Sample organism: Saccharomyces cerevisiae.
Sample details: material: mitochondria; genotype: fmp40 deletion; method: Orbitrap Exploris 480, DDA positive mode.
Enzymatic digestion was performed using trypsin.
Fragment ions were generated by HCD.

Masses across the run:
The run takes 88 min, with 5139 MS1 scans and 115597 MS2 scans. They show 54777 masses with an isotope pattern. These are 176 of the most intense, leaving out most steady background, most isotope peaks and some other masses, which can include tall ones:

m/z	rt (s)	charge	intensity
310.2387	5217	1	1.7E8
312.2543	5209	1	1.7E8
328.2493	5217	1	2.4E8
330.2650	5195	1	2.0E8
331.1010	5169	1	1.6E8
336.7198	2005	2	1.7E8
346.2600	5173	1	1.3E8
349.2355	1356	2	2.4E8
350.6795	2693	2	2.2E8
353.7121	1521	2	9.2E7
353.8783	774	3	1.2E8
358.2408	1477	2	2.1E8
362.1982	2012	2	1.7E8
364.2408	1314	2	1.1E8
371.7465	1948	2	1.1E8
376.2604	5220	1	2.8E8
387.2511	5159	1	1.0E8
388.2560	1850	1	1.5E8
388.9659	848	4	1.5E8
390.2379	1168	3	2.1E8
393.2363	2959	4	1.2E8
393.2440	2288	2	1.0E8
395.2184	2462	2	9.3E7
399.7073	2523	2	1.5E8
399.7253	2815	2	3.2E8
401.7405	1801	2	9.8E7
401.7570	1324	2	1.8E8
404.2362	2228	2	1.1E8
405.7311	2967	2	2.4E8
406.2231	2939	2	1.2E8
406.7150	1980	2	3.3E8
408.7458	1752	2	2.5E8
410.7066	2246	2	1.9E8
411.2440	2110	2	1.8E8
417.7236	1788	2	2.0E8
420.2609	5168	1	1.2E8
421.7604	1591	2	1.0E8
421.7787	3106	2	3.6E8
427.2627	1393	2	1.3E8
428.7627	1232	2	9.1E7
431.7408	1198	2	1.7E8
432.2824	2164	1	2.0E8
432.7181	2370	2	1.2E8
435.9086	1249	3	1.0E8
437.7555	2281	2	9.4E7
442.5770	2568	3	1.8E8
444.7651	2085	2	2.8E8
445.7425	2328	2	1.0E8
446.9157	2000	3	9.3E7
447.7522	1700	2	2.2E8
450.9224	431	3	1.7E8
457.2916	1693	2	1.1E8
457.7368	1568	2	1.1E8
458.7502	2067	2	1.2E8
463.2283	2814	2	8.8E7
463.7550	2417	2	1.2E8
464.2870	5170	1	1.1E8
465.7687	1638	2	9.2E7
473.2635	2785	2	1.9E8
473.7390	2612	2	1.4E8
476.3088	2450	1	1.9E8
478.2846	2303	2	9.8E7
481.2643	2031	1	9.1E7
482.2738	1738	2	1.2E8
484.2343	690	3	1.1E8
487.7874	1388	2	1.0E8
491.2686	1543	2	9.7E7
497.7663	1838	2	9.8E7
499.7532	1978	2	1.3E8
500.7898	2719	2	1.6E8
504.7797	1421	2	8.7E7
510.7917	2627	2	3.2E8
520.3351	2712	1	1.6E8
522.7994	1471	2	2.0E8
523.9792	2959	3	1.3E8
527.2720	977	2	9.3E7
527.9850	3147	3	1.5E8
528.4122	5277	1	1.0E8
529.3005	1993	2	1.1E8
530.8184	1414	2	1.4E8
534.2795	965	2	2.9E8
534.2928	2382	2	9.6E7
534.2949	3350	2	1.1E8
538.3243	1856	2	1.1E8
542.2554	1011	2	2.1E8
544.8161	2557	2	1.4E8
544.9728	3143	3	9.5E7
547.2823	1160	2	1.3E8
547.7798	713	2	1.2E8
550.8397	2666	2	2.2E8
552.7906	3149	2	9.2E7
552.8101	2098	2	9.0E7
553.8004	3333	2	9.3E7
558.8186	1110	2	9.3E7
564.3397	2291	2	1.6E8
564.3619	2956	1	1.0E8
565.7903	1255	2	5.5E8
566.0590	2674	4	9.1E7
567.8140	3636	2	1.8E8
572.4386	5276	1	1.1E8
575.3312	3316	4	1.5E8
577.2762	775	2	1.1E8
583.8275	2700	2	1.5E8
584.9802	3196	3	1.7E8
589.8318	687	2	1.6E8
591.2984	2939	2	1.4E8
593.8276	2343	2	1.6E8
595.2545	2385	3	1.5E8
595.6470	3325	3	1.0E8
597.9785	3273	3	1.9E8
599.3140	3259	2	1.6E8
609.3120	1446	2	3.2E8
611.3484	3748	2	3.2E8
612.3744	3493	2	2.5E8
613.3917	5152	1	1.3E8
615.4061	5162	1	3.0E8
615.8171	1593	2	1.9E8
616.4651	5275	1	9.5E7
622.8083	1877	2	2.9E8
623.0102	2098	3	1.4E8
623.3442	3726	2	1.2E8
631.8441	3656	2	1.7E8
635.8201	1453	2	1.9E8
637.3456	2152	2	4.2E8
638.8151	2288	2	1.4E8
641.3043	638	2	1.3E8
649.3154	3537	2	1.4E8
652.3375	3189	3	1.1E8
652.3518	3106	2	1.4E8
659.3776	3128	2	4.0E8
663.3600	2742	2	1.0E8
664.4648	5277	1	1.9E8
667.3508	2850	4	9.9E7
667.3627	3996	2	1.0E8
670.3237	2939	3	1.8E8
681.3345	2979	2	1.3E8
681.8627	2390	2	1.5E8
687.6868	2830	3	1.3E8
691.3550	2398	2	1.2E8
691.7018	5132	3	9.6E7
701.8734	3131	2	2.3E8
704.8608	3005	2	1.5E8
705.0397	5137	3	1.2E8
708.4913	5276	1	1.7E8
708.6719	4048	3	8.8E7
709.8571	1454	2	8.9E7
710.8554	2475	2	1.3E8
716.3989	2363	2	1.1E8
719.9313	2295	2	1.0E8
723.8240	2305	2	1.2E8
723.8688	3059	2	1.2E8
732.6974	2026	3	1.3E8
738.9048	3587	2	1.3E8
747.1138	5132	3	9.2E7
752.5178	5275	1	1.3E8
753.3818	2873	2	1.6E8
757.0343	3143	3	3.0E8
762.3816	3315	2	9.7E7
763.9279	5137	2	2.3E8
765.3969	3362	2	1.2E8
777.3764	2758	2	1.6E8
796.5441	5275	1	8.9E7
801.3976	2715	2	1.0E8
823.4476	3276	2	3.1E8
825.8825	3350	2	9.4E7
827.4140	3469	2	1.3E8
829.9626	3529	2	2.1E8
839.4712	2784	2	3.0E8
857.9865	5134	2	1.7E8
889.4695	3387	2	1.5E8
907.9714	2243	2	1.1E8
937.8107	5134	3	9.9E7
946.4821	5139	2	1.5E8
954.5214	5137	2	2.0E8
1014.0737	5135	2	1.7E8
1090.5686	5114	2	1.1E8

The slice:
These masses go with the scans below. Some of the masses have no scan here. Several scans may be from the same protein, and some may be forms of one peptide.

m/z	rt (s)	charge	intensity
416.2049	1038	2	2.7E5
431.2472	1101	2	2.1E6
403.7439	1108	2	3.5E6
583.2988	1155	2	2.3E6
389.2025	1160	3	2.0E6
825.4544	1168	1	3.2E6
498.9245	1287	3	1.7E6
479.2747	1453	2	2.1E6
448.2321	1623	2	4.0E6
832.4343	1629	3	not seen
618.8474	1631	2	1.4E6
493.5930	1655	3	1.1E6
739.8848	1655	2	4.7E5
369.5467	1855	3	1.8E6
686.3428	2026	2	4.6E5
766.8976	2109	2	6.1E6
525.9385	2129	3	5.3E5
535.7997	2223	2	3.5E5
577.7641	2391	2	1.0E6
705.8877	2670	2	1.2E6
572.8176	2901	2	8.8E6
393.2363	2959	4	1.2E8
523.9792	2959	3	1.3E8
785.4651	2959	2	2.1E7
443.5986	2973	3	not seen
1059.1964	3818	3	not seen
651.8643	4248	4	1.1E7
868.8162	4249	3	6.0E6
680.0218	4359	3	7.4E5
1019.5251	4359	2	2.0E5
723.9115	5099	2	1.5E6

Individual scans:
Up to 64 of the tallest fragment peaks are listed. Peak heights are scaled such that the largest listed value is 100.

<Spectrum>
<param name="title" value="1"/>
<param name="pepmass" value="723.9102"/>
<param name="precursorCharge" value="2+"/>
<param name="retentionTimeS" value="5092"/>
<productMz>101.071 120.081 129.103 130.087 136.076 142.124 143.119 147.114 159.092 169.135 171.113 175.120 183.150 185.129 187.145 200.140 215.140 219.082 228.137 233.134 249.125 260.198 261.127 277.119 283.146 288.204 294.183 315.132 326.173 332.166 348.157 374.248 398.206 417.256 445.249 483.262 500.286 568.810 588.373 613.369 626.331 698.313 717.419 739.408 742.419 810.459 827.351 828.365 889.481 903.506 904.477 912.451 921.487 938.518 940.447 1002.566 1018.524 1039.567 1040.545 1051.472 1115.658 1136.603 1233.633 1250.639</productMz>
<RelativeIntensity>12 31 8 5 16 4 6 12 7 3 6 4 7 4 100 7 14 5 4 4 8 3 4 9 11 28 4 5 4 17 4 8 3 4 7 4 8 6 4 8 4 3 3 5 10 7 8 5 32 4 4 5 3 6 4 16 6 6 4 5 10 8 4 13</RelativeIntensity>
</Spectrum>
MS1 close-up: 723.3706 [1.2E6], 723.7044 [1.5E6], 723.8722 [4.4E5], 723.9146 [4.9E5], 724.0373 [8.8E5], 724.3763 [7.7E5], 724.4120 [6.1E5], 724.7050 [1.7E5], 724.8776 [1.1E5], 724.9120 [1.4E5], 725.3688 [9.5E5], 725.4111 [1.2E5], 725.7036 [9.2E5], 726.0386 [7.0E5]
Ion assignments:
y1 +R	175.120
y2 +I	288.204
y4 +PD	500.286
y5 +I	613.369
y6 +E	742.419
y7 +F	889.481
y8 +L	1002.566
y9 +L	1115.658
b2 +IA	185.129
b3 +M(+15.99)	332.166
b4 +L	445.249
y4-NH3	483.262
a4	417.256
internal-IPD	326.173
internal-LLF	374.248
imm. F	120.081
Possible peptides: {"IAM(+15.99)LLFEIPDIR": "very high, 99%"}

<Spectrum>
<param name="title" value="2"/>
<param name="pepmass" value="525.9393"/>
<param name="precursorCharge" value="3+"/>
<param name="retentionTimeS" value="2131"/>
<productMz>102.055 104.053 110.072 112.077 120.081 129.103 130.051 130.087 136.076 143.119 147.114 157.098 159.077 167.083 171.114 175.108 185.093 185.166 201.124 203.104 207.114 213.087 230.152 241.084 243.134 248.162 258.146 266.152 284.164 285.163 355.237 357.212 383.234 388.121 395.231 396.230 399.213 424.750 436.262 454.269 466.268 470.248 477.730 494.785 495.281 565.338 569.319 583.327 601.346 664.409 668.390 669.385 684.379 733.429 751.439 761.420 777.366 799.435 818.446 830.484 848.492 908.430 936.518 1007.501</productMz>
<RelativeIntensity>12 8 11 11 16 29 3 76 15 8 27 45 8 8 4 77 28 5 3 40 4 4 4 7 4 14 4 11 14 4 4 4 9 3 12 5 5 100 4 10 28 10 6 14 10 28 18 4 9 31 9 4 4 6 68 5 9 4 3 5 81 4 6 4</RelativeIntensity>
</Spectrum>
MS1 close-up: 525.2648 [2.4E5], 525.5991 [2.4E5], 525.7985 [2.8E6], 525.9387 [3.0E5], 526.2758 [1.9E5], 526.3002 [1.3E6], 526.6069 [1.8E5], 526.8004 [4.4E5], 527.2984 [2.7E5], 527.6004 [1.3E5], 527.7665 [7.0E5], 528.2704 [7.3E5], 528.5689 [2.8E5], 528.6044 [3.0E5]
Ion assignments:
y3 +HSR	399.213
y4 +A	470.248
y5 +V	569.319
y5^2+	285.163
y6 +V	668.390
y7 +M	799.435
b3 +KLD	357.212
b7	777.366
b8 +M	908.430
b9 +V	1007.501
b4-H2O	396.230
imm. E	102.055
imm. M	104.053
imm. H	110.072
imm. F	120.081
Possible peptides: {"KLDGSFEMVVAHSR": "high, 90%"}

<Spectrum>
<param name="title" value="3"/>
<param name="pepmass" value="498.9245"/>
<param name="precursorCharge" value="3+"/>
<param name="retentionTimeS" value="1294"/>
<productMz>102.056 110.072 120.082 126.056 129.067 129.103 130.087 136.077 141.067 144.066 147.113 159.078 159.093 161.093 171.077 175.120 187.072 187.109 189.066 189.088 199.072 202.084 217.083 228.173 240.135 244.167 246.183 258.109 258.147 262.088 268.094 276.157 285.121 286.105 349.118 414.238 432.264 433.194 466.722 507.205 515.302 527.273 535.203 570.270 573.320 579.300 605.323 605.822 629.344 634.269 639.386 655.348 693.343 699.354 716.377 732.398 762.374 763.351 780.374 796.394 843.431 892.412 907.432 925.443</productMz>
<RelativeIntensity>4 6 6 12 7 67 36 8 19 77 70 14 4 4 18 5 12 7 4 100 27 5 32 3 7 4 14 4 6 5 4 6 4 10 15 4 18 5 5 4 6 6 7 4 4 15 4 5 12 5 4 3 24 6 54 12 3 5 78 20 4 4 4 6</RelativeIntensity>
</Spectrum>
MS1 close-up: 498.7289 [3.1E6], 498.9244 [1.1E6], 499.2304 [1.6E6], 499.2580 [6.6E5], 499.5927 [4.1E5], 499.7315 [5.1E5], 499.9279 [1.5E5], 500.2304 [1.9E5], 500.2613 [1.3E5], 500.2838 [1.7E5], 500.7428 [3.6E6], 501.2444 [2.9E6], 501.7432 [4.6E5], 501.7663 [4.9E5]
Ion assignments:
y1 +K	147.113
y2 +E	276.157
y5 +M(+15.99)YI	699.354
y6 +P	796.394
y7 +E	925.443
y8^2+ +K	527.273
y10^2+ +GV	605.323
b2 +AD	187.072
y1-H2O	129.103
y1-NH3	130.087
y6-CH4SO	732.398
y7-H2O	907.432
y10-CH4SO^2+	573.320
a2	159.078
a3	258.147
internal-GVKE	414.238
imm. E	102.056
imm. Y	136.077
y10^2+ M+1	605.822
Possible peptides: {"ADVGVKEPM(+15.99)YIEK": "very high, 99%"}
Likely also present: DTSNM(+15.99)WVK (2+), giving b2 217.083, y2 246.183, y3 432.264, y4 579.300, y5 693.343, y6 780.374

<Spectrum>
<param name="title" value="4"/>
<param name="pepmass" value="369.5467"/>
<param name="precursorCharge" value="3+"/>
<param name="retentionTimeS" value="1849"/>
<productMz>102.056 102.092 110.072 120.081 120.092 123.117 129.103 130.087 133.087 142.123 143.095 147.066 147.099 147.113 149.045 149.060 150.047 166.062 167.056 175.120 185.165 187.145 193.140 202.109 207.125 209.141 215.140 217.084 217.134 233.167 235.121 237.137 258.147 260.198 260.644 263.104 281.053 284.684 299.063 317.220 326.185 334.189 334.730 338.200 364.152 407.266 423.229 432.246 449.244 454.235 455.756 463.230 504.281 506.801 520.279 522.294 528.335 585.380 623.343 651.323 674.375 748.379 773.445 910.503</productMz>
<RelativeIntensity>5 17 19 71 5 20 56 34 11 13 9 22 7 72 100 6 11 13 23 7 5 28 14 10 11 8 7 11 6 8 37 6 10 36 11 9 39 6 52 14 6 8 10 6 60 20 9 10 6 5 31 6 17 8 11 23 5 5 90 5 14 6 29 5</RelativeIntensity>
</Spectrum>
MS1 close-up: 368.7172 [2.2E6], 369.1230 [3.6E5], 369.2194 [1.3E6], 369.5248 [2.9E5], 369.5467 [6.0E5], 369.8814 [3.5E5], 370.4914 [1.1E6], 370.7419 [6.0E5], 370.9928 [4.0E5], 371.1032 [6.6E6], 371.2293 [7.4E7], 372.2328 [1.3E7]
Ion assignments:
y1 +K	147.113
y2 +I	260.198
y3 +G	317.220
y4 +N(+0.98)	432.246
y6 +EI	674.375
y7 +V	773.445
y8 +H	910.503
y8^2+	455.756
y9^2+ +P	504.281
b3 +VPH	334.189
b4^2+ +V	217.134
b6^2+ +EI	338.200
y1-H2O	129.103
y1-NH3	130.087
internal-PHVE	463.230
imm. E	102.056
imm. H	110.072
Possible peptides: {"VPHVEIN(+0.98)GIK": "very high, 99%"}

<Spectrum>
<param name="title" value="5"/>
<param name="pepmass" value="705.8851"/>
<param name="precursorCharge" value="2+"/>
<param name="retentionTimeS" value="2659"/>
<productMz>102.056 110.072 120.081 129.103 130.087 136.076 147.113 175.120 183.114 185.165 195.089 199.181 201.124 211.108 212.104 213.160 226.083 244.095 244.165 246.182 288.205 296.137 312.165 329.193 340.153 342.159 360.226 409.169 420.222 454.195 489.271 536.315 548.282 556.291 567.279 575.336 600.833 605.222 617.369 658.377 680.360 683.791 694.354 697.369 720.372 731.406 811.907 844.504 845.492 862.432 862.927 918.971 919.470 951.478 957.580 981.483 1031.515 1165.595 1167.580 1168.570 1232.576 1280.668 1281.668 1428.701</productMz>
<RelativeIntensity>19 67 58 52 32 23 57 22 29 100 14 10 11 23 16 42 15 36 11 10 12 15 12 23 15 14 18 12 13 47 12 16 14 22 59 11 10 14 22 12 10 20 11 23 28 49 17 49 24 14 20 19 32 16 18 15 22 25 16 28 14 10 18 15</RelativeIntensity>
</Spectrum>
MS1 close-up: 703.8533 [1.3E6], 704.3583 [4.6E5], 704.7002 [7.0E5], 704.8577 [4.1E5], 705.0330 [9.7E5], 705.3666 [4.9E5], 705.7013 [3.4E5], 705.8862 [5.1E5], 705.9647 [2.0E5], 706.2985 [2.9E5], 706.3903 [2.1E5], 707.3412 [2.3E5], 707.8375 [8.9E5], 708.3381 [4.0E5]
Ion assignments:
y1 +K	147.113
y2 +V	246.182
y3 +N	360.226
y4 +E	489.271
y5 +K	617.369
y6 +N	731.406
y7 +L	844.504
y8 +L	957.580
y9^2+ +N	536.315
y10^2+ +E	600.833
b2 +(-17.03)-QV	211.108
b3 +E	340.153
b4 +N	454.195
b5 +L	567.279
b6 +L	680.360
b10	1165.595
y1-H2O	129.103
y1-NH3	130.087
a2	183.114
p-NH3^2+	697.369
imm. E	102.056
Possible peptides: {"(-17.03)-QVENLLNKENVK": "very high, 99%"}

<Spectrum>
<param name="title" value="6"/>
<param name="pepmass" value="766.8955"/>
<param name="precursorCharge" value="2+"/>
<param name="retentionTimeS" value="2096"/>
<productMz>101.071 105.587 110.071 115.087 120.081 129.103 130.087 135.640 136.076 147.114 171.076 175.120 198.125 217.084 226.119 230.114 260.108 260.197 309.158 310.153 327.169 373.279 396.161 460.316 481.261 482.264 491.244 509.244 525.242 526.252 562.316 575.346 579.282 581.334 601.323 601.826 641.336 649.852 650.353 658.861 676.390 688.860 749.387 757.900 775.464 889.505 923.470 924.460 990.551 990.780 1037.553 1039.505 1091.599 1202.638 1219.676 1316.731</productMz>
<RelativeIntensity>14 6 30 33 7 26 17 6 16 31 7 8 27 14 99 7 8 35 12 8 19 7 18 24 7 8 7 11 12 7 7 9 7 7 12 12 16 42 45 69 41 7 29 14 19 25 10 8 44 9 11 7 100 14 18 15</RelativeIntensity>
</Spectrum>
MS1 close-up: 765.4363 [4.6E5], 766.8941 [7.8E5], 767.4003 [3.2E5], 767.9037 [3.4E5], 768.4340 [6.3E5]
Ion assignments:
y1 +K	147.114
y2 +I	260.197
y3 +I	373.279
y4 +S	460.316
y5 +D	575.346
y6 +T	676.390
y7 +V	775.464
y8 +N	889.505
y9 +T	990.551
y10 +T	1091.599
y11 +Q	1219.676
y12 +P	1316.731
y12^2+	658.861
b2 +TD	217.084
y1-H2O	129.103
y1-NH3	130.087
y11-NH3	1202.638
y11-H2O^2+	601.323
y11-NH3^2+	601.826
y12-H2O^2+	649.852
y12-NH3^2+	650.353
b5-H2O	525.242
p-H2O^2+	757.900
internal-PQ-CO	198.125
internal-PQ	226.119
internal-QT	230.114
internal-PQT-H2O	309.158
internal-PQT	327.169
imm. Q	101.071
Possible peptides: {"TDPQTTNVTDSIIK": "very high, 99%"}

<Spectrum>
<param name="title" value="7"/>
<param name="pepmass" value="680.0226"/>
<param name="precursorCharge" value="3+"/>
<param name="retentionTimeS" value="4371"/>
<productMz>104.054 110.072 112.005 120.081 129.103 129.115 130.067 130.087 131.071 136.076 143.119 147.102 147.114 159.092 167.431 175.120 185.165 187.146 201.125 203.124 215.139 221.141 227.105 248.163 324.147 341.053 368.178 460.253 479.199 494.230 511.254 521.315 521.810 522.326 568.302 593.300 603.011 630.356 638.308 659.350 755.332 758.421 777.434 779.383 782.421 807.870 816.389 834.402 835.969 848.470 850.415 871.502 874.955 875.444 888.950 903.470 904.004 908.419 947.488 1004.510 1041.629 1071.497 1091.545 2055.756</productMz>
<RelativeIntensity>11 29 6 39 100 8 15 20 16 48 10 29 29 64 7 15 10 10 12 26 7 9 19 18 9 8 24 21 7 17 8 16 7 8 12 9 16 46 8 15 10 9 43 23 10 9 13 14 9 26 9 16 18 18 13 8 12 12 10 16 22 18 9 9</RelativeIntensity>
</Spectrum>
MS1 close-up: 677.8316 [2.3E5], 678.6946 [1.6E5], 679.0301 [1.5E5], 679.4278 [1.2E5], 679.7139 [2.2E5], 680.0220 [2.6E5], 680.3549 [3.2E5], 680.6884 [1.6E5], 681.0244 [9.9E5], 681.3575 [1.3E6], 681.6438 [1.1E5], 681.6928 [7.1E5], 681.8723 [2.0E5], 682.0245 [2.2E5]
Ion assignments:
y1 +R	175.120
y4 +GLD	460.253
y6 +GL	630.356
y7 +F	777.434
y8 +A	848.470
b8	834.402
b9 +I	947.488
b10 +G	1004.510
b17^2+	874.955
b8-H2O	816.389
imm. F	120.081
imm. R	129.115
imm. Y	136.076
imm. W	159.092
Possible peptides: {"AGYKPSETIGWAFGLGLDR": "very high, 99%"}
Likely also present: VLKPGGTFAVYEWVMTDK (3+), giving y1 147.114, y4 494.230, y5 593.300, y6 779.383, b9 871.502, y7 908.419

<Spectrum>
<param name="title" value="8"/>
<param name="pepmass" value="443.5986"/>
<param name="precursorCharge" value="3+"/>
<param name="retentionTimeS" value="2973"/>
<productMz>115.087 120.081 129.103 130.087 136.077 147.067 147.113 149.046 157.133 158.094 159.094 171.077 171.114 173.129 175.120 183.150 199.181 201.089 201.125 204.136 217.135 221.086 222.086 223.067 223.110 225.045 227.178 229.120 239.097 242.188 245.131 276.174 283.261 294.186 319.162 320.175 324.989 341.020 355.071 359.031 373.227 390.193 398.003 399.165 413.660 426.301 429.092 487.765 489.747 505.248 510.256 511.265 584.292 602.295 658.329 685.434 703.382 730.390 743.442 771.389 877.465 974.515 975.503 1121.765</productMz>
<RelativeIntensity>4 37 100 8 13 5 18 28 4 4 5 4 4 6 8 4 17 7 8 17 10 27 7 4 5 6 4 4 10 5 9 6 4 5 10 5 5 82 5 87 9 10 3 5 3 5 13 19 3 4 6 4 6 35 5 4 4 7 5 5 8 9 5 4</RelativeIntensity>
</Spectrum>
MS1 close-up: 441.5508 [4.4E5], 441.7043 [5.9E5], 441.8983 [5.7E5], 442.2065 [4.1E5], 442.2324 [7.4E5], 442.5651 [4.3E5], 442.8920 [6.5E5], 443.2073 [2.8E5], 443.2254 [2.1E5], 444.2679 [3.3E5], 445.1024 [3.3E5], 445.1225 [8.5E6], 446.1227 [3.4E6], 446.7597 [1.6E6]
Ion assignments:
y1 +K	147.113
y2 +G	204.136
y3 +D	319.162
y4 +W	505.248
y5 +P	602.295
y6 +K	730.390
y7 +F	877.465
y8 +P	974.515
y8^2+	487.765
b2 +LL	227.178
y1-H2O	129.103
y1-NH3	130.087
y5-H2O	584.292
a2	199.181
internal-KPF	373.227
internal-PWD	399.165
internal-PFKPWD	771.389
imm. F	120.081
imm. W	159.094
Possible peptides: {"LLKPFKPWDGK": "very high, 99%"}

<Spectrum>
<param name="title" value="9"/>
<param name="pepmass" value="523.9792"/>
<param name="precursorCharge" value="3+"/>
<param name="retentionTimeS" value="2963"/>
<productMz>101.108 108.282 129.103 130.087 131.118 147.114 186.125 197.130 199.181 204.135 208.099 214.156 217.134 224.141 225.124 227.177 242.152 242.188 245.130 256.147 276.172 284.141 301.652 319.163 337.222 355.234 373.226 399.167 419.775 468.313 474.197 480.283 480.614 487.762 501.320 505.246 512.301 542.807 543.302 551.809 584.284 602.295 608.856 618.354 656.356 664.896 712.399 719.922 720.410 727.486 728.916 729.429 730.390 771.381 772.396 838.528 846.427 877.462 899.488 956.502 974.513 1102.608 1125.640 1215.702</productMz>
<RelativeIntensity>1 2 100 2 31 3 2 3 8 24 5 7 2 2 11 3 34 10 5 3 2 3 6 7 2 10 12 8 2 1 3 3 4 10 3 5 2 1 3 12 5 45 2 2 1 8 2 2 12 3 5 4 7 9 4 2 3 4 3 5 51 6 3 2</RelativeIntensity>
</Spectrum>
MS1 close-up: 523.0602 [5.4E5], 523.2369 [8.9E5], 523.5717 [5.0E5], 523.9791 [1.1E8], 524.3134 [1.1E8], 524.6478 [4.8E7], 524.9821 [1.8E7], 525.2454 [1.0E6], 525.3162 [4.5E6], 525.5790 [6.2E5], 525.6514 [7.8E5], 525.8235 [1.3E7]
Relative to scan 8, the neutral mass is about 241.14 Da heavier. Shared peaks include that scan's y2, y3, y4, y5, y6, y7, y8 and y8^2+.
Ion assignments:
y1 +K	147.114
y2 +G	204.135
y3 +D	319.163
y4 +W	505.246
y5 +P	602.295
y5^2+	301.652
y6 +K	730.390
y7 +F	877.462
y8 +P	974.513
y8^2+	487.762
y9 +K	1102.608
y9^2+	551.809
y10 +L	1215.702
y11^2+ +L	664.896
y12^2+ +Q	728.916
b2 +LQ	242.152
b3 +L	355.234
y1-H2O	129.103
y1-NH3	130.087
y2-H2O	186.125
y5-H2O	584.284
y8-H2O	956.502
y9-H2O^2+	542.807
y9-NH3^2+	543.302
y12-H2O^2+	719.922
y12-NH3^2+	720.410
b2-H2O	224.141
b2-NH3	225.124
b3-H2O	337.222
a2	214.156
internal-LL-CO	199.181
internal-PF-CO	217.134
internal-LL	227.177
internal-LK	242.188
internal-PF	245.130
internal-PW-CO	256.147
internal-FK	276.172
internal-PW	284.141
internal-KPF	373.226
internal-PWD	399.167
internal-KPFK	501.320
internal-PFKPW	656.356
imm. K	101.108
Possible peptides: {"LQLLKPFKPWDGK": "very high, 99%"}

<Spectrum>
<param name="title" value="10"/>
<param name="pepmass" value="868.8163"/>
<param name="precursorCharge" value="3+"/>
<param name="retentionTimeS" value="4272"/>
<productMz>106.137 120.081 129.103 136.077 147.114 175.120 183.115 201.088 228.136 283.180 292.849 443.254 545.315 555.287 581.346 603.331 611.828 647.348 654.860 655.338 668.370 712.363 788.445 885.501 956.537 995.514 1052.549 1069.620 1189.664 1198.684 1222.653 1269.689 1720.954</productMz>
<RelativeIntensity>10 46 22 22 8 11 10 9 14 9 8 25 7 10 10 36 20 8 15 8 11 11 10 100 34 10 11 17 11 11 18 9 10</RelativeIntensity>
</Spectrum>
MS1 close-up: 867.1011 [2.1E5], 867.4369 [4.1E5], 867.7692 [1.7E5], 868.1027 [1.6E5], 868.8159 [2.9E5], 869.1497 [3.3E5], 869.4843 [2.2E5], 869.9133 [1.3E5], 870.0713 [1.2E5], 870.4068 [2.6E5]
Ion assignments:
y1 +R	175.120
y5	603.331
y7 +GK	788.445
y8 +P	885.501
y8^2+	443.254
y9 +A	956.537
y10 +L	1069.620
y11 +E	1198.684
y12 +A	1269.689
b2 +IN	228.136
b9	1052.549
b11 +LG	1222.653
b11^2+	611.828
b12^2+ +L	668.370
internal-AE	201.088
internal-PGK	283.180
Possible peptides: {"INPDDRIDILGLAELAPGKPVTMR": "high, 90%"}

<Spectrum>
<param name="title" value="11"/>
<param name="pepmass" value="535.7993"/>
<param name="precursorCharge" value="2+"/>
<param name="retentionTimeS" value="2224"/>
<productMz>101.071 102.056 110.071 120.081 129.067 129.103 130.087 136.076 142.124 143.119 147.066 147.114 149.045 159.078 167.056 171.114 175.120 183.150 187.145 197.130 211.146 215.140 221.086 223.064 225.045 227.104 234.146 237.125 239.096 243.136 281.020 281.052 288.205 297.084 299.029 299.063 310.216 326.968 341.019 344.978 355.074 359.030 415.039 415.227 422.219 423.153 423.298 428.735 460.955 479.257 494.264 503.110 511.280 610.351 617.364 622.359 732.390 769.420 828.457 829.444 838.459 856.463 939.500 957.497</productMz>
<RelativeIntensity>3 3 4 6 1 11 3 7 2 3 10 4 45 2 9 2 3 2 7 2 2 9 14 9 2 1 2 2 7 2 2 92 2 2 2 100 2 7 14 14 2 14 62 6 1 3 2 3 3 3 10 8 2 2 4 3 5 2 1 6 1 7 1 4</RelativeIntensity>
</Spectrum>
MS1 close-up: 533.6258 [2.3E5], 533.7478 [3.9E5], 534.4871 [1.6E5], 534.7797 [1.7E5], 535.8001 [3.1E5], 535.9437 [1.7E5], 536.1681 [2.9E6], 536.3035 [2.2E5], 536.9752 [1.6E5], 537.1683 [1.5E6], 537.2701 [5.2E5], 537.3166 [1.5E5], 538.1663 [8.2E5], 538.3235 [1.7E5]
Ion assignments:
y1 +K	147.114
y2 +S	234.146
y4 +PY	494.264
y5 +K	622.359
y6 +F	769.420
y7 +S	856.463
y7^2+	428.735
y8^2+ +T	479.257
b2 +IT	215.140
y1-H2O	129.103
y1-NH3	130.087
y7-H2O	838.459
y8-H2O	939.500
b2-H2O	197.130
a2	187.145
imm. F	120.081
imm. Y	136.076
Possible peptides: {"ITSFKPYSK": "high, 90%"}

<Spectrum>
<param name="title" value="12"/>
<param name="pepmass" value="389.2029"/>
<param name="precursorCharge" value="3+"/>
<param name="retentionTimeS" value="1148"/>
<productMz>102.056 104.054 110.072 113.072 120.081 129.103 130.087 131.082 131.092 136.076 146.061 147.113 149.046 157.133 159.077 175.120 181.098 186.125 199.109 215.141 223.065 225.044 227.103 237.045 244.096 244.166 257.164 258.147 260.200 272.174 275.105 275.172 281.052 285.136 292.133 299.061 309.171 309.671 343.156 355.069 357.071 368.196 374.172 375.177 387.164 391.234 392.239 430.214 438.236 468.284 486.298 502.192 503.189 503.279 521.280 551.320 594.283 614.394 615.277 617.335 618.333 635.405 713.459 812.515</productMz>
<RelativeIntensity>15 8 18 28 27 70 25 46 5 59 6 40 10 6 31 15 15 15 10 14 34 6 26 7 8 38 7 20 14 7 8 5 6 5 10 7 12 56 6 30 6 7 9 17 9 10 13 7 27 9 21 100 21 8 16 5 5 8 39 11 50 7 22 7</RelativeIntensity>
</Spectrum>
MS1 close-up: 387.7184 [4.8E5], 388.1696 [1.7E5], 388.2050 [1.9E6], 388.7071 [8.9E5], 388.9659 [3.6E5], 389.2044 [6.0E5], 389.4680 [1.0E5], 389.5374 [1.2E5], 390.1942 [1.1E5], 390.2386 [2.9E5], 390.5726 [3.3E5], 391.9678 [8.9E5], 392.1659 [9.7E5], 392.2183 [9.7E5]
Ion assignments:
y1 +K	147.113
y2 +Q	275.172
y3 +Y	438.236
y4 +I	551.320
b3 +DRD	387.164
b4 +D	502.192
b5 +L	615.277
y1-H2O	129.103
y1-NH3	130.087
y2-H2O	257.164
y2-NH3	258.147
imm. Y	136.076
y1-NH3 M+1	131.092
Possible peptides: {"DRDDLIYQK": "very high, 99%"}

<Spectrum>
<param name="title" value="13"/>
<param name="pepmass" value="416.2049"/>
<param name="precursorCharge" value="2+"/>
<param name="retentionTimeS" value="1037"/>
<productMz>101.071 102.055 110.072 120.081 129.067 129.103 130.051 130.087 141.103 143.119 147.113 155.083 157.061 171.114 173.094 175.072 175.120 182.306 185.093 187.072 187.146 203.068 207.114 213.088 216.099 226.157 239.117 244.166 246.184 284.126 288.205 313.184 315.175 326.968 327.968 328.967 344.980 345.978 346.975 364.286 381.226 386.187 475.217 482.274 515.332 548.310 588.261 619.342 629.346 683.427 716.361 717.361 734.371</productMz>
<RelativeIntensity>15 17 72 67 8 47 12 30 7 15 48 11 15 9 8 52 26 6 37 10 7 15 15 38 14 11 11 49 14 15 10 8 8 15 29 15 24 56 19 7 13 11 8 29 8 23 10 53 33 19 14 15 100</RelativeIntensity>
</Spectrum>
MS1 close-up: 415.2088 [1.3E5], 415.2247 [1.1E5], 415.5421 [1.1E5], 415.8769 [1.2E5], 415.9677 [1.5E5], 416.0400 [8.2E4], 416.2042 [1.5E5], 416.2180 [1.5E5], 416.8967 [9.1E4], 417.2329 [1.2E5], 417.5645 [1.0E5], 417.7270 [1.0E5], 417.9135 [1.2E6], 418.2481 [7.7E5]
Ion assignments:
y1 +K	147.113
y2 +P	244.166
y3 +H	381.226
y4 +T	482.274
y5 +F	629.346
y5^2+	315.175
b2 +DS	203.068
y1-H2O	129.103
y1-NH3	130.087
y2-H2O	226.157
a2	175.072
internal-FTH	386.187
imm. H	110.072
imm. F	120.081
Possible peptides: {"DSFTHPK": "very high, 99%"}

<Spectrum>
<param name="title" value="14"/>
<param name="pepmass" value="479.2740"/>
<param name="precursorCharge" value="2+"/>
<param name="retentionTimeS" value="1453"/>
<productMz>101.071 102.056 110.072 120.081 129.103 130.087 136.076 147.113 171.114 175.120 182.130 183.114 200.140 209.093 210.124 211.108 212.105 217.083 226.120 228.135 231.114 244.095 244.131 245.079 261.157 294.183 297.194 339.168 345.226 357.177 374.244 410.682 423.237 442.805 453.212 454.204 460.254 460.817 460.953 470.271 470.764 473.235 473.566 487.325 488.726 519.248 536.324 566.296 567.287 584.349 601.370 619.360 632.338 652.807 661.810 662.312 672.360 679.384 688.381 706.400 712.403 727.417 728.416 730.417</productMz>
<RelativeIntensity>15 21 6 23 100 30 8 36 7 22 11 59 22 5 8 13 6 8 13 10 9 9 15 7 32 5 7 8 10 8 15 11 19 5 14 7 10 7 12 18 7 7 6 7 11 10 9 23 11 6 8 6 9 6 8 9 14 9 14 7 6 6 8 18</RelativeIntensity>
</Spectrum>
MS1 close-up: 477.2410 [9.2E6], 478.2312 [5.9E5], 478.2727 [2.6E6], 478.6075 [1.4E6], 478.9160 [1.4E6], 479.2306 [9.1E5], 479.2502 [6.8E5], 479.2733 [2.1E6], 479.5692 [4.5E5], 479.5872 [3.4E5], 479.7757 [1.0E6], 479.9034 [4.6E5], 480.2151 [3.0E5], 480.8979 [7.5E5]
Ion assignments:
y1 +K	147.113
y2 +N	261.157
y3 +L	374.244
y4 +L	487.325
y5 +N	601.370
y6 +E	730.417
b2 +QV	228.135
b3 +E	357.177
y1-H2O	129.103
y1-NH3	130.087
y2-NH3	244.131
y5-NH3	584.349
y6-H2O	712.403
b2-H2O	210.124
b2-NH3	211.108
b3-H2O	339.168
b4-H2O	453.212
b5-H2O	566.296
b6-H2O	679.384
a1	101.071
a2	200.140
p-H2O^2+	470.271
p-NH3^2+	470.764
imm. E	102.056
Possible peptides: {"QVENLLNK": "very high, 99%"}

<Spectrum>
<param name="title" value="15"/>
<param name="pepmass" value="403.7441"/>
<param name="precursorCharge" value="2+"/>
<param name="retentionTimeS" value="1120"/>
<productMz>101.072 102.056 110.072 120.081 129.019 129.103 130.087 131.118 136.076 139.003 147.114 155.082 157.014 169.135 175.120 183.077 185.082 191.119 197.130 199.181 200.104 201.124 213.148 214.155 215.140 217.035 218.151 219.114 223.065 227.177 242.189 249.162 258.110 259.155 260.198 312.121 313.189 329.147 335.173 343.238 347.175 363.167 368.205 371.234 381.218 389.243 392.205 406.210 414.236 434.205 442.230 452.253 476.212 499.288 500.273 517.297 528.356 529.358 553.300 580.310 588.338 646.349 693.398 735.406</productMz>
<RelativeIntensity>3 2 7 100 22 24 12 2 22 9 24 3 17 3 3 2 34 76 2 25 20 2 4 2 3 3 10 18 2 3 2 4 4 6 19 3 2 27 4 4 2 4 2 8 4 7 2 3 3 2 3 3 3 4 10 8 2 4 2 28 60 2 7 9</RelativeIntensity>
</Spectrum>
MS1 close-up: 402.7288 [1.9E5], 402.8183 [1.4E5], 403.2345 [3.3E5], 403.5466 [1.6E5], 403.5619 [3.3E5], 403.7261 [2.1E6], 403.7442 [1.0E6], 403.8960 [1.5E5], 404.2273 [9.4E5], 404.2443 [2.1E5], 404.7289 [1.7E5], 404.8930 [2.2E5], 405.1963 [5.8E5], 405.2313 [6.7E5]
Ion assignments:
y1 +K	147.114
y2 +A	218.151
y3 +Y	381.218
y4 +A	452.253
y6 +GA	580.310
y7 +I	693.398
b2 +II	227.177
y1-H2O	129.103
y1-NH3	130.087
y2-NH3	201.124
a2	199.181
imm. Y	136.076
Possible peptides: {"IIGAAYAK": "very high, 99%"}

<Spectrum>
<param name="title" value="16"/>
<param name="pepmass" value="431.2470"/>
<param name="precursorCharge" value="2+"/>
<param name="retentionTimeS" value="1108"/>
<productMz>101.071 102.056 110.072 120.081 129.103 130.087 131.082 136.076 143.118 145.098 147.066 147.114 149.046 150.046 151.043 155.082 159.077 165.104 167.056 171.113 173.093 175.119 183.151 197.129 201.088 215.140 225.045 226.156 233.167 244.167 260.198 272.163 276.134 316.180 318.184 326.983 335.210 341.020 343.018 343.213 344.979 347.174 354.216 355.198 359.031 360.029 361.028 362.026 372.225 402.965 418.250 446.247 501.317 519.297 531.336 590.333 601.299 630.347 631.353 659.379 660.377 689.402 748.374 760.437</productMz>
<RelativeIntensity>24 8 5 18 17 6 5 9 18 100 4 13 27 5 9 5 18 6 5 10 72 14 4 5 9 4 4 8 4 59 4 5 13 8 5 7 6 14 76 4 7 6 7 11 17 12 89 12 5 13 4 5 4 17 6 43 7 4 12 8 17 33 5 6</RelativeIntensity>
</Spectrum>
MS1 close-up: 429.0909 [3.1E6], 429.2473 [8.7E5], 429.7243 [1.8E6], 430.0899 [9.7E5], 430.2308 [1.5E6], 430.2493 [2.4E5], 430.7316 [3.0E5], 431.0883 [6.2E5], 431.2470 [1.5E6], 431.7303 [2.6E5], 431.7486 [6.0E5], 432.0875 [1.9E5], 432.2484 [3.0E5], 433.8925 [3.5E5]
Ion assignments:
y1 +K	147.114
y2 +P	244.167
y3 +Q	372.225
y4 +F	519.297
y5 +A	590.333
y6 +V	689.402
y7 +A	760.437
b2 +TA	173.093
b3 +V	272.163
y1-H2O	129.103
y1-NH3	130.087
y2-H2O	226.156
y3-H2O	354.216
y3-NH3	355.198
b2-H2O	155.082
b6-NH3	601.299
a2	145.098
internal-AV-CO	143.118
internal-AV	171.113
internal-FQ	276.134
internal-VAF	318.184
internal-AFQ	347.174
imm. Q	101.071
imm. F	120.081
Possible peptides: {"TAVAFQPK": "very high, 99%"}

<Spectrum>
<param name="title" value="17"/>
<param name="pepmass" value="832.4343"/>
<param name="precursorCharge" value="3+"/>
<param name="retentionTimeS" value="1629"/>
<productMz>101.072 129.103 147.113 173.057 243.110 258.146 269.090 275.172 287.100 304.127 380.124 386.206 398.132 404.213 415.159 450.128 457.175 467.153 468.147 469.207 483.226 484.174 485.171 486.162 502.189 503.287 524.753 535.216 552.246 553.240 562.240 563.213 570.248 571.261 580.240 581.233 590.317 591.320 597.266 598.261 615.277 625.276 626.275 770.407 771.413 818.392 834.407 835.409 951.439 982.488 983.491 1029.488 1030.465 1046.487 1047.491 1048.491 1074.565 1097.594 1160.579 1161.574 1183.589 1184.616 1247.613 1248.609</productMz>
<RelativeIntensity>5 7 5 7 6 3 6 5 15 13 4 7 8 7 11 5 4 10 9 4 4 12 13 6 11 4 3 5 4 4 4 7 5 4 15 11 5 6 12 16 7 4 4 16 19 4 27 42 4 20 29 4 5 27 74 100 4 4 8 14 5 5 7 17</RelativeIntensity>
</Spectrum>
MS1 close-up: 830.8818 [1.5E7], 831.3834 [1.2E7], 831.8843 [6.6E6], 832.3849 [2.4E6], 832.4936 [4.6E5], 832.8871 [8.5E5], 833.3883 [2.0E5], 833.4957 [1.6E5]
Ion assignments: none
Possible peptides: unidentified

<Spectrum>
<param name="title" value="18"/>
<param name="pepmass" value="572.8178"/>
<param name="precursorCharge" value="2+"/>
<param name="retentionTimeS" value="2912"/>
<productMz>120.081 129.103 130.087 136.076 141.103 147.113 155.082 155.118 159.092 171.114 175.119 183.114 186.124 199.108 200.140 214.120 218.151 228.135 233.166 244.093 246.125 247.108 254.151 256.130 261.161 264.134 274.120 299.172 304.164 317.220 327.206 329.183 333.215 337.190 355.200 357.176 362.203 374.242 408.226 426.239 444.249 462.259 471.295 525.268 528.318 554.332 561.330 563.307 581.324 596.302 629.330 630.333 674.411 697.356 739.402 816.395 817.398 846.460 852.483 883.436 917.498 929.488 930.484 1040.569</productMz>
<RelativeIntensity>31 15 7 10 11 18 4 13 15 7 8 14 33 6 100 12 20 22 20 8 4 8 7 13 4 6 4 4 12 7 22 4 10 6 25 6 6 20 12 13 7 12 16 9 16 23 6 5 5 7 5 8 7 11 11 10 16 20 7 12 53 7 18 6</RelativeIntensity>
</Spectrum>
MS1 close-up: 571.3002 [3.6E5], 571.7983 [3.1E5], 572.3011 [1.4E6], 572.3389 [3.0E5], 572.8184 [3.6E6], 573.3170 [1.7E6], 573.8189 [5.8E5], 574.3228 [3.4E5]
Ion assignments:
y1 +K	147.113
y3 +SV	333.215
y4 +E	462.259
y5 +V	561.330
y6 +L	674.411
y8 +GD	846.460
y9 +A	917.498
b2 +NI	228.135
b3 +A	299.172
y1-H2O	129.103
y1-NH3	130.087
y4-H2O	444.249
a2	200.140
internal-AGD	244.093
internal-IAGD	357.176
Possible peptides: {"NIAGDLVESVK": "very high, 99%"}

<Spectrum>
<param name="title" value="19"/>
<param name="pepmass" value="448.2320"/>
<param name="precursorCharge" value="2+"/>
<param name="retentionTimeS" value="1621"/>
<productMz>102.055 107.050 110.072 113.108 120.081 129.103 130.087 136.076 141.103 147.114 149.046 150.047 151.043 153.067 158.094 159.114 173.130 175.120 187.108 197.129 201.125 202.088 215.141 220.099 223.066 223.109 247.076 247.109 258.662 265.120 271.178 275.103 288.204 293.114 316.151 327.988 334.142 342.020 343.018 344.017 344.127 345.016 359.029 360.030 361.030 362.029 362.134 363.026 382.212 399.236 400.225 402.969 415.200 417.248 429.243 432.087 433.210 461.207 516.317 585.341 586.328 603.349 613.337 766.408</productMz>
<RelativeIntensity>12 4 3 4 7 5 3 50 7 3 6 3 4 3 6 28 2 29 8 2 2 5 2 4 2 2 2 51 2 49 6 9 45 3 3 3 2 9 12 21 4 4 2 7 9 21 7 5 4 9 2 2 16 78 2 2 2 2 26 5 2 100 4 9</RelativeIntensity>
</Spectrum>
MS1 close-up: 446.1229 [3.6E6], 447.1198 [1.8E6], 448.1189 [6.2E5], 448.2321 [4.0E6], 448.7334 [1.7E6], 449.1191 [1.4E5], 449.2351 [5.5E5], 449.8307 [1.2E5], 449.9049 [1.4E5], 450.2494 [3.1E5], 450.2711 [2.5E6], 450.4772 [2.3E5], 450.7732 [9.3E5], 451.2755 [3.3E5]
Ion assignments:
y1 +R	175.120
y2 +L	288.204
y3 +E	417.248
y4 +V	516.317
y4^2+	258.662
y5 +S	603.349
y6 +Y	766.408
b2 +EY	293.114
y1-NH3	158.094
y2-NH3	271.178
y3-H2O	399.236
y3-NH3	400.225
y5-H2O	585.341
y5-NH3	586.328
b2-H2O	275.103
b3-H2O	362.134
b4-H2O	461.207
a1	102.055
a2	265.120
internal-SV-CO	159.114
internal-SV	187.108
internal-SVE	316.151
imm. Y	136.076
Possible peptides: {"EYSVELR": "very high, 99%"}

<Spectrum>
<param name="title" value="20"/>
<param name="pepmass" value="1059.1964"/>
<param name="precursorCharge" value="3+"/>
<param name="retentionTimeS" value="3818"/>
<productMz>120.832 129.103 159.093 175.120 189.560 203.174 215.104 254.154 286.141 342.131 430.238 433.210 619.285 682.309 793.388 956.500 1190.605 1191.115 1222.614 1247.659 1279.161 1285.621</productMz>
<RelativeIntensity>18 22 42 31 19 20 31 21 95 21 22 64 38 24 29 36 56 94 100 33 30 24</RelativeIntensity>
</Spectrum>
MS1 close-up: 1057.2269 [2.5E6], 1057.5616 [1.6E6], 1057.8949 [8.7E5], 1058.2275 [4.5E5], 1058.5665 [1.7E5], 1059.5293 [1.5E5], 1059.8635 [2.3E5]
Ion assignments:
y1 +R	175.120
y10	1285.621
y20^2+	1222.614
y21^2+ +L	1279.161
b2 +DV	215.104
b3 +A	286.141
b4 +F	433.210
b5 +W	619.285
y20-CH4SO^2+	1190.605
internal-PED	342.131
internal-PEDKPD	682.309
imm. W	159.093
y20-CH4SO^2+ M+1	1191.115
Possible peptides: {"DVAFWLPEDKPDIHQVHENDLM(+15.99)EIIR": "high, 90%"}

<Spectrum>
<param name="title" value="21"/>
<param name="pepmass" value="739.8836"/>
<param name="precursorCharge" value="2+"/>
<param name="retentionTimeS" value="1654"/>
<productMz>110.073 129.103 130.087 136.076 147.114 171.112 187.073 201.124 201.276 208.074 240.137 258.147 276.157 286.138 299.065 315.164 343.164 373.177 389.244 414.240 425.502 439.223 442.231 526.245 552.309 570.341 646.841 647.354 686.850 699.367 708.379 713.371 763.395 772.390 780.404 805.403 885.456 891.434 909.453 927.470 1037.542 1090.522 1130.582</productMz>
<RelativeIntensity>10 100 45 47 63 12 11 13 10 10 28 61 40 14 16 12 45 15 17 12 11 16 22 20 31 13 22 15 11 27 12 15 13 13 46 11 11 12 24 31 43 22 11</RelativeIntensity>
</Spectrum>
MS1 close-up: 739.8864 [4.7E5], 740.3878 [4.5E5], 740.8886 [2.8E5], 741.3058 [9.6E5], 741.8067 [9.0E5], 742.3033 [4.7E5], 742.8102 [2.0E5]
Compared with scan 3, the neutral mass is about 16.00 Da lighter. Recurring here: that scan's b2, y1 and y2. Shifted by that mass: scan 3's y6 to 780.404, y7 to 909.453.
Ion assignments:
y1 +K	147.114
y2 +E	276.157
y3 +I	389.244
y4 +Y	552.309
y6 +PM	780.404
y7 +E	909.453
y8 +K	1037.542
y11^2+ +VGV	646.841
b2 +AD	187.073
b3 +V	286.138
b4 +G	343.164
b5 +V	442.231
b7 +KE	699.367
b9 +PM	927.470
b10 +Y	1090.522
y1-H2O	129.103
y1-NH3	130.087
y7-H2O	891.434
a3	258.147
a5	414.240
imm. Y	136.076
Possible peptides: {"ADVGVKEPMYIEK": "very high, 99%"}

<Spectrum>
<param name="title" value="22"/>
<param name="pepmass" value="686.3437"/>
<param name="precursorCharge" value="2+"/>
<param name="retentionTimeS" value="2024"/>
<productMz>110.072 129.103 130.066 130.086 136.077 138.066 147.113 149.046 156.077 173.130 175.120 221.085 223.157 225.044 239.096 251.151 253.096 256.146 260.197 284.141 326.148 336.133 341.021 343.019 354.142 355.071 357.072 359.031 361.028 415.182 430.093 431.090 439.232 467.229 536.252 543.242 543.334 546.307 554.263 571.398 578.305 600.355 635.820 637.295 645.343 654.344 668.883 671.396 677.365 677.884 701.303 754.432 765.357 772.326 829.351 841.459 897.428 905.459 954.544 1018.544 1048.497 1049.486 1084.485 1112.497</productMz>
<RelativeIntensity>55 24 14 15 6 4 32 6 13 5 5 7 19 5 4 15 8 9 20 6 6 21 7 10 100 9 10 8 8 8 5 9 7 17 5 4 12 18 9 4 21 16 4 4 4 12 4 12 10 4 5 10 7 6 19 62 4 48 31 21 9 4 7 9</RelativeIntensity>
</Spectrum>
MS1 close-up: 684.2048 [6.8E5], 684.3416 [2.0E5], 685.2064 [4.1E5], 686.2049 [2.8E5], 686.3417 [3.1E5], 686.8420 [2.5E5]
Ion assignments:
y1 +K	147.113
y2 +L	260.197
y4 +PW	543.334
y5 +G	600.355
y6 +A	671.396
y8 +SM(+15.99)	905.459
y9 +I	1018.544
y10^2+ +H	578.305
y11^2+ +D	635.820
b3 +TDH	354.142
b4 +I	467.229
b5 +S	554.263
b6 +M(+15.99)	701.303
b7 +A	772.326
b8 +G	829.351
b8^2+	415.182
b10 +PW	1112.497
y1-H2O	129.103
y1-NH3	130.086
y7-CH4SO	754.432
y8-CH4SO	841.459
y9-CH4SO	954.544
y10-CH4SO^2+	546.307
b3-H2O	336.133
b5-H2O	536.252
b6-CH4SO	637.295
b8-CH4SO	765.357
b10-CH4SO	1048.497
a3	326.148
a4	439.232
p-CH4SO^2+	654.344
internal-HI-CO	223.157
internal-HI	251.151
internal-DH	253.096
internal-PW-CO	256.146
internal-PW	284.141
imm. H	110.072
Possible peptides: {"TDHISM(+15.99)AGPWLK": "very high, 99%"}

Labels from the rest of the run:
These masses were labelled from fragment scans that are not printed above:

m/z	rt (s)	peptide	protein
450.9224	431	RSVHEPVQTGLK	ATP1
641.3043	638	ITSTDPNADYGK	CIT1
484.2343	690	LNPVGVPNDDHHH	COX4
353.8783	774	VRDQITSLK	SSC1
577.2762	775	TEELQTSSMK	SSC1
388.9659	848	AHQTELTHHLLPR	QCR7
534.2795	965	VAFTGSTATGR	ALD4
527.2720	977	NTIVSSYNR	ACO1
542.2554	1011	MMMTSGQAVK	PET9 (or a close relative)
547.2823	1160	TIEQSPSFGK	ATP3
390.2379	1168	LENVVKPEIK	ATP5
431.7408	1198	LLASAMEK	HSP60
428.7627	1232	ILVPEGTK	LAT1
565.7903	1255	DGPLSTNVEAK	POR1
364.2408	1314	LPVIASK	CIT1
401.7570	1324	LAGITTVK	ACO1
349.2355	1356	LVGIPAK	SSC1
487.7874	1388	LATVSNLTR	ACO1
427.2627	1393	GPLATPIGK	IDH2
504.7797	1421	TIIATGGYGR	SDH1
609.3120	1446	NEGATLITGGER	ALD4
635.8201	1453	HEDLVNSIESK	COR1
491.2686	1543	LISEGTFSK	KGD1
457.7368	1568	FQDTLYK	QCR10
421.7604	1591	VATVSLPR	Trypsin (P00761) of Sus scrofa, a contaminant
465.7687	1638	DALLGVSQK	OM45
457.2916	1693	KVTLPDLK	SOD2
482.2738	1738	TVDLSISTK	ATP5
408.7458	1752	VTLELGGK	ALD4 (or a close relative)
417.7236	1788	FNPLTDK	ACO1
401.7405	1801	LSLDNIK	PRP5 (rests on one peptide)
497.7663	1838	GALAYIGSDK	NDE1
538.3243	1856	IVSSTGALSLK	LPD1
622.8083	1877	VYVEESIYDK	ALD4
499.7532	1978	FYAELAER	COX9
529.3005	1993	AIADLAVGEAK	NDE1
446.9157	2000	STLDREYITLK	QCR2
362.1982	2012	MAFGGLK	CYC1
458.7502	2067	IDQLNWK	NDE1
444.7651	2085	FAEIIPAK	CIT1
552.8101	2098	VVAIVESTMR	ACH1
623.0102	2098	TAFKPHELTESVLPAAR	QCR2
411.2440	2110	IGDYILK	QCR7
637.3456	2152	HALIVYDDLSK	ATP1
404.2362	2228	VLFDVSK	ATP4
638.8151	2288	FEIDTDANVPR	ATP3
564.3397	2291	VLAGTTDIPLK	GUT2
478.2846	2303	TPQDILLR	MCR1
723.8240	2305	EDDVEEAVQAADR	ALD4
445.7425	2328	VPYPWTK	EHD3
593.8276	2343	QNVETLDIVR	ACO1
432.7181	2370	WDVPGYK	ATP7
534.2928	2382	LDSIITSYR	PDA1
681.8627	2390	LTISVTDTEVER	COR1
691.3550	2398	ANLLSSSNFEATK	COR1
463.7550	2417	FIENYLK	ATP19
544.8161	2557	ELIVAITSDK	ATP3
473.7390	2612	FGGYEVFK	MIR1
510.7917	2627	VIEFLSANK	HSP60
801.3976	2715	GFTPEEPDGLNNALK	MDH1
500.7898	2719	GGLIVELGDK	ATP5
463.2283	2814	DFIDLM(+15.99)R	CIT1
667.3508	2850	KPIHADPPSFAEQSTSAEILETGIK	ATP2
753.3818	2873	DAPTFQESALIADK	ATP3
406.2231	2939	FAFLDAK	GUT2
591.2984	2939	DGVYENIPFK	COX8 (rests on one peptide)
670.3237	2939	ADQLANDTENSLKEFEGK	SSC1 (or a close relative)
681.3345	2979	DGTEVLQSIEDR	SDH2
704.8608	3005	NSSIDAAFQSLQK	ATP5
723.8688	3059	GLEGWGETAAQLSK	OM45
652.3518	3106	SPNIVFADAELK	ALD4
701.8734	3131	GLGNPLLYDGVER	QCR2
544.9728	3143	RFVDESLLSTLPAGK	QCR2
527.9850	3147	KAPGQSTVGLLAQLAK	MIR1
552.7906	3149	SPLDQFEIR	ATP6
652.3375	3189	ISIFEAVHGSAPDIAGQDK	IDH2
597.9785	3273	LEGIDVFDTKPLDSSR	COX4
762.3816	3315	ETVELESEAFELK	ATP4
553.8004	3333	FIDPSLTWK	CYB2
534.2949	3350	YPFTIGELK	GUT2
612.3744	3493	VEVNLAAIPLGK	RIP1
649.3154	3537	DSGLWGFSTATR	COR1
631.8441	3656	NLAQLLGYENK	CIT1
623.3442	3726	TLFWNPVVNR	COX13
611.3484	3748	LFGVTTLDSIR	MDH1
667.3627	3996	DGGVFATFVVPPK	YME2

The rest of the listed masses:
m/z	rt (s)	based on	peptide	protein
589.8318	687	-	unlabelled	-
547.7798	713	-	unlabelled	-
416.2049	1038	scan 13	DSFTHPK	MSF1
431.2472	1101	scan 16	TAVAFQPK	PTC7
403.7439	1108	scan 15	IIGAAYAK	PTC7
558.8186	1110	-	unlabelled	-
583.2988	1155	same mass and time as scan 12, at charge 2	DRDDLIYQK	PTC7
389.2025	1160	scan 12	DRDDLIYQK	PTC7
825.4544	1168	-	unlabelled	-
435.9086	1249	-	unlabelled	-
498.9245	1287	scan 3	ADVGVKEPM(+15.99)YIEK	MSF1
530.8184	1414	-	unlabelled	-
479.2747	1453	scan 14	QVENLLNK	MSF1
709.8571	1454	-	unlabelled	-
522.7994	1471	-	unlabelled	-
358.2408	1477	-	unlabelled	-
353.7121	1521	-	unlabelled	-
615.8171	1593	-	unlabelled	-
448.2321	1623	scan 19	EYSVELR	MSF1
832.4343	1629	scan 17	unlabelled	-
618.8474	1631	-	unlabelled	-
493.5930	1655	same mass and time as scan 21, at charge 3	ADVGVKEPMYIEK	MSF1
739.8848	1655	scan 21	ADVGVKEPMYIEK	MSF1
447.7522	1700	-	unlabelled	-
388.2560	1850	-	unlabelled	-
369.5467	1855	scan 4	VPHVEIN(+0.98)GIK	MSF1
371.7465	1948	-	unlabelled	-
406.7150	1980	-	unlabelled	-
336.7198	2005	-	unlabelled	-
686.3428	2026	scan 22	TDHISM(+15.99)AGPWLK	ACO1
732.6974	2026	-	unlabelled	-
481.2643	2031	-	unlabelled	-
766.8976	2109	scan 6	TDPQTTNVTDSIIK	MSF1
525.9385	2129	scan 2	KLDGSFEMVVAHSR	NCP1
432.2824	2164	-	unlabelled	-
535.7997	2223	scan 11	ITSFKPYSK	MSF1
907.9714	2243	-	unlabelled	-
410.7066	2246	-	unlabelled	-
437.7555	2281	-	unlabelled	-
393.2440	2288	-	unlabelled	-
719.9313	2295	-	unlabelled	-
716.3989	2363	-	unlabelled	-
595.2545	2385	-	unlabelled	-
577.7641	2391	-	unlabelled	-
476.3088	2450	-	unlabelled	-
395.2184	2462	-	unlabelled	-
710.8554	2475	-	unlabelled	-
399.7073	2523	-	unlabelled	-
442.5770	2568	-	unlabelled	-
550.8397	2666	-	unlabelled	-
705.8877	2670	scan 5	(-17.03)-QVENLLNKENVK	MSF1
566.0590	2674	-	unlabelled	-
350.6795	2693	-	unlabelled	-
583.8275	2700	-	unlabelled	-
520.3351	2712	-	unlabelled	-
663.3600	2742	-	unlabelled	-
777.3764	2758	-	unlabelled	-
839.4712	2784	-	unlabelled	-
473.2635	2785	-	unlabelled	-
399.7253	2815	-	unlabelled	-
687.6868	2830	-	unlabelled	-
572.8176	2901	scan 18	NIAGDLVESVK	MSF1
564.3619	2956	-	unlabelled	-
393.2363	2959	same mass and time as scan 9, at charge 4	LQLLKPFKPWDGK	ACO1
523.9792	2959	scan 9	LQLLKPFKPWDGK	ACO1
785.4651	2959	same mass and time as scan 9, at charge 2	LQLLKPFKPWDGK	ACO1
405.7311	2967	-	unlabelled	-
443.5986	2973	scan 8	LLKPFKPWDGK	ACO1
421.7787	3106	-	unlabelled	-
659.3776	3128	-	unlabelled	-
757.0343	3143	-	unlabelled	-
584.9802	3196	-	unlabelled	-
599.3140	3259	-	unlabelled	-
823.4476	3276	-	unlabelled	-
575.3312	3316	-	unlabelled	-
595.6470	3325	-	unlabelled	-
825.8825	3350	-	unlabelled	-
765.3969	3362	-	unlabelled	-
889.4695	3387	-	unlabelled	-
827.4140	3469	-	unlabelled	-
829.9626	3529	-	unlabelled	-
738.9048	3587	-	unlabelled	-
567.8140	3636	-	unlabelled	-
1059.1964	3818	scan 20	DVAFWLPEDKPDIHQVHENDLM(+15.99)EIIR	MSF1
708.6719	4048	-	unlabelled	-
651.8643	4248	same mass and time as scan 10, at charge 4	INPDDRIDILGLAELAPGKPVTMR	ACO1
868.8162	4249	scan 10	INPDDRIDILGLAELAPGKPVTMR	ACO1
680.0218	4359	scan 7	AGYKPSETIGWAFGLGLDR	MSF1
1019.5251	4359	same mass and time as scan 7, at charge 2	AGYKPSETIGWAFGLGLDR	MSF1
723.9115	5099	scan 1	IAM(+15.99)LLFEIPDIR	MSF1
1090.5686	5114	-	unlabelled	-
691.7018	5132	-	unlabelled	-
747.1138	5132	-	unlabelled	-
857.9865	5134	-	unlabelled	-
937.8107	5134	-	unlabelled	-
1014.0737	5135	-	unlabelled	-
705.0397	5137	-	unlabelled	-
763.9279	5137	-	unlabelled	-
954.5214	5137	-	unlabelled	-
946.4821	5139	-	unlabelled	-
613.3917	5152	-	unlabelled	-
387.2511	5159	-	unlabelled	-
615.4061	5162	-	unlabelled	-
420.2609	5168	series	likely a PEG-type polymer or detergent, one of a series with steps of C2H4O	-
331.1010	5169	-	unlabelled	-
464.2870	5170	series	likely a PEG-type polymer or detergent, one of a series with steps of C2H4O	-
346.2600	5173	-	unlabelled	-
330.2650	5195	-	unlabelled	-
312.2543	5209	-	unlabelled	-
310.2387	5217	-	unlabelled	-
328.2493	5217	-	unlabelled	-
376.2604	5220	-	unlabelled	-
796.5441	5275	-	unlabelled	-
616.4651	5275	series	likely a PEG-type polymer or detergent, one of a series with steps of C2H4O	-
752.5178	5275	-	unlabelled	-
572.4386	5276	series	likely a PEG-type polymer or detergent, one of a series with steps of C2H4O	-
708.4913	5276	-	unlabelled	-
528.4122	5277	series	likely a PEG-type polymer or detergent, one of a series with steps of C2H4O	-
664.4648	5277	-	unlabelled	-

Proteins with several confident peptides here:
- Scans 1, 3, 4, 5, 6, 7, 11, 13, 14, 18, 19, 20 and 21: 12 peptides of Phenylalanine--tRNA ligase, mitochondrial (MSF1, P08425). These scans cover residues 22-31, 34-47, 181-193, 200-211, 317-347, 365-373, 380-416, 419-425 and 463-469 of its 469 residues.
- Scans 8, 9, 10 and 22: 4 peptides of Aconitate hydratase, mitochondrial (ACO1, P19414). These scans cover residues 562-574, 591-602 and 715-738 of its 778 residues.
- Scans 12, 15 and 16: 3 peptides of Protein phosphatase 2C homolog 7, mitochondrial (PTC7, P38797). These scans cover residues 63-79 and 154-161 of its 343 residues.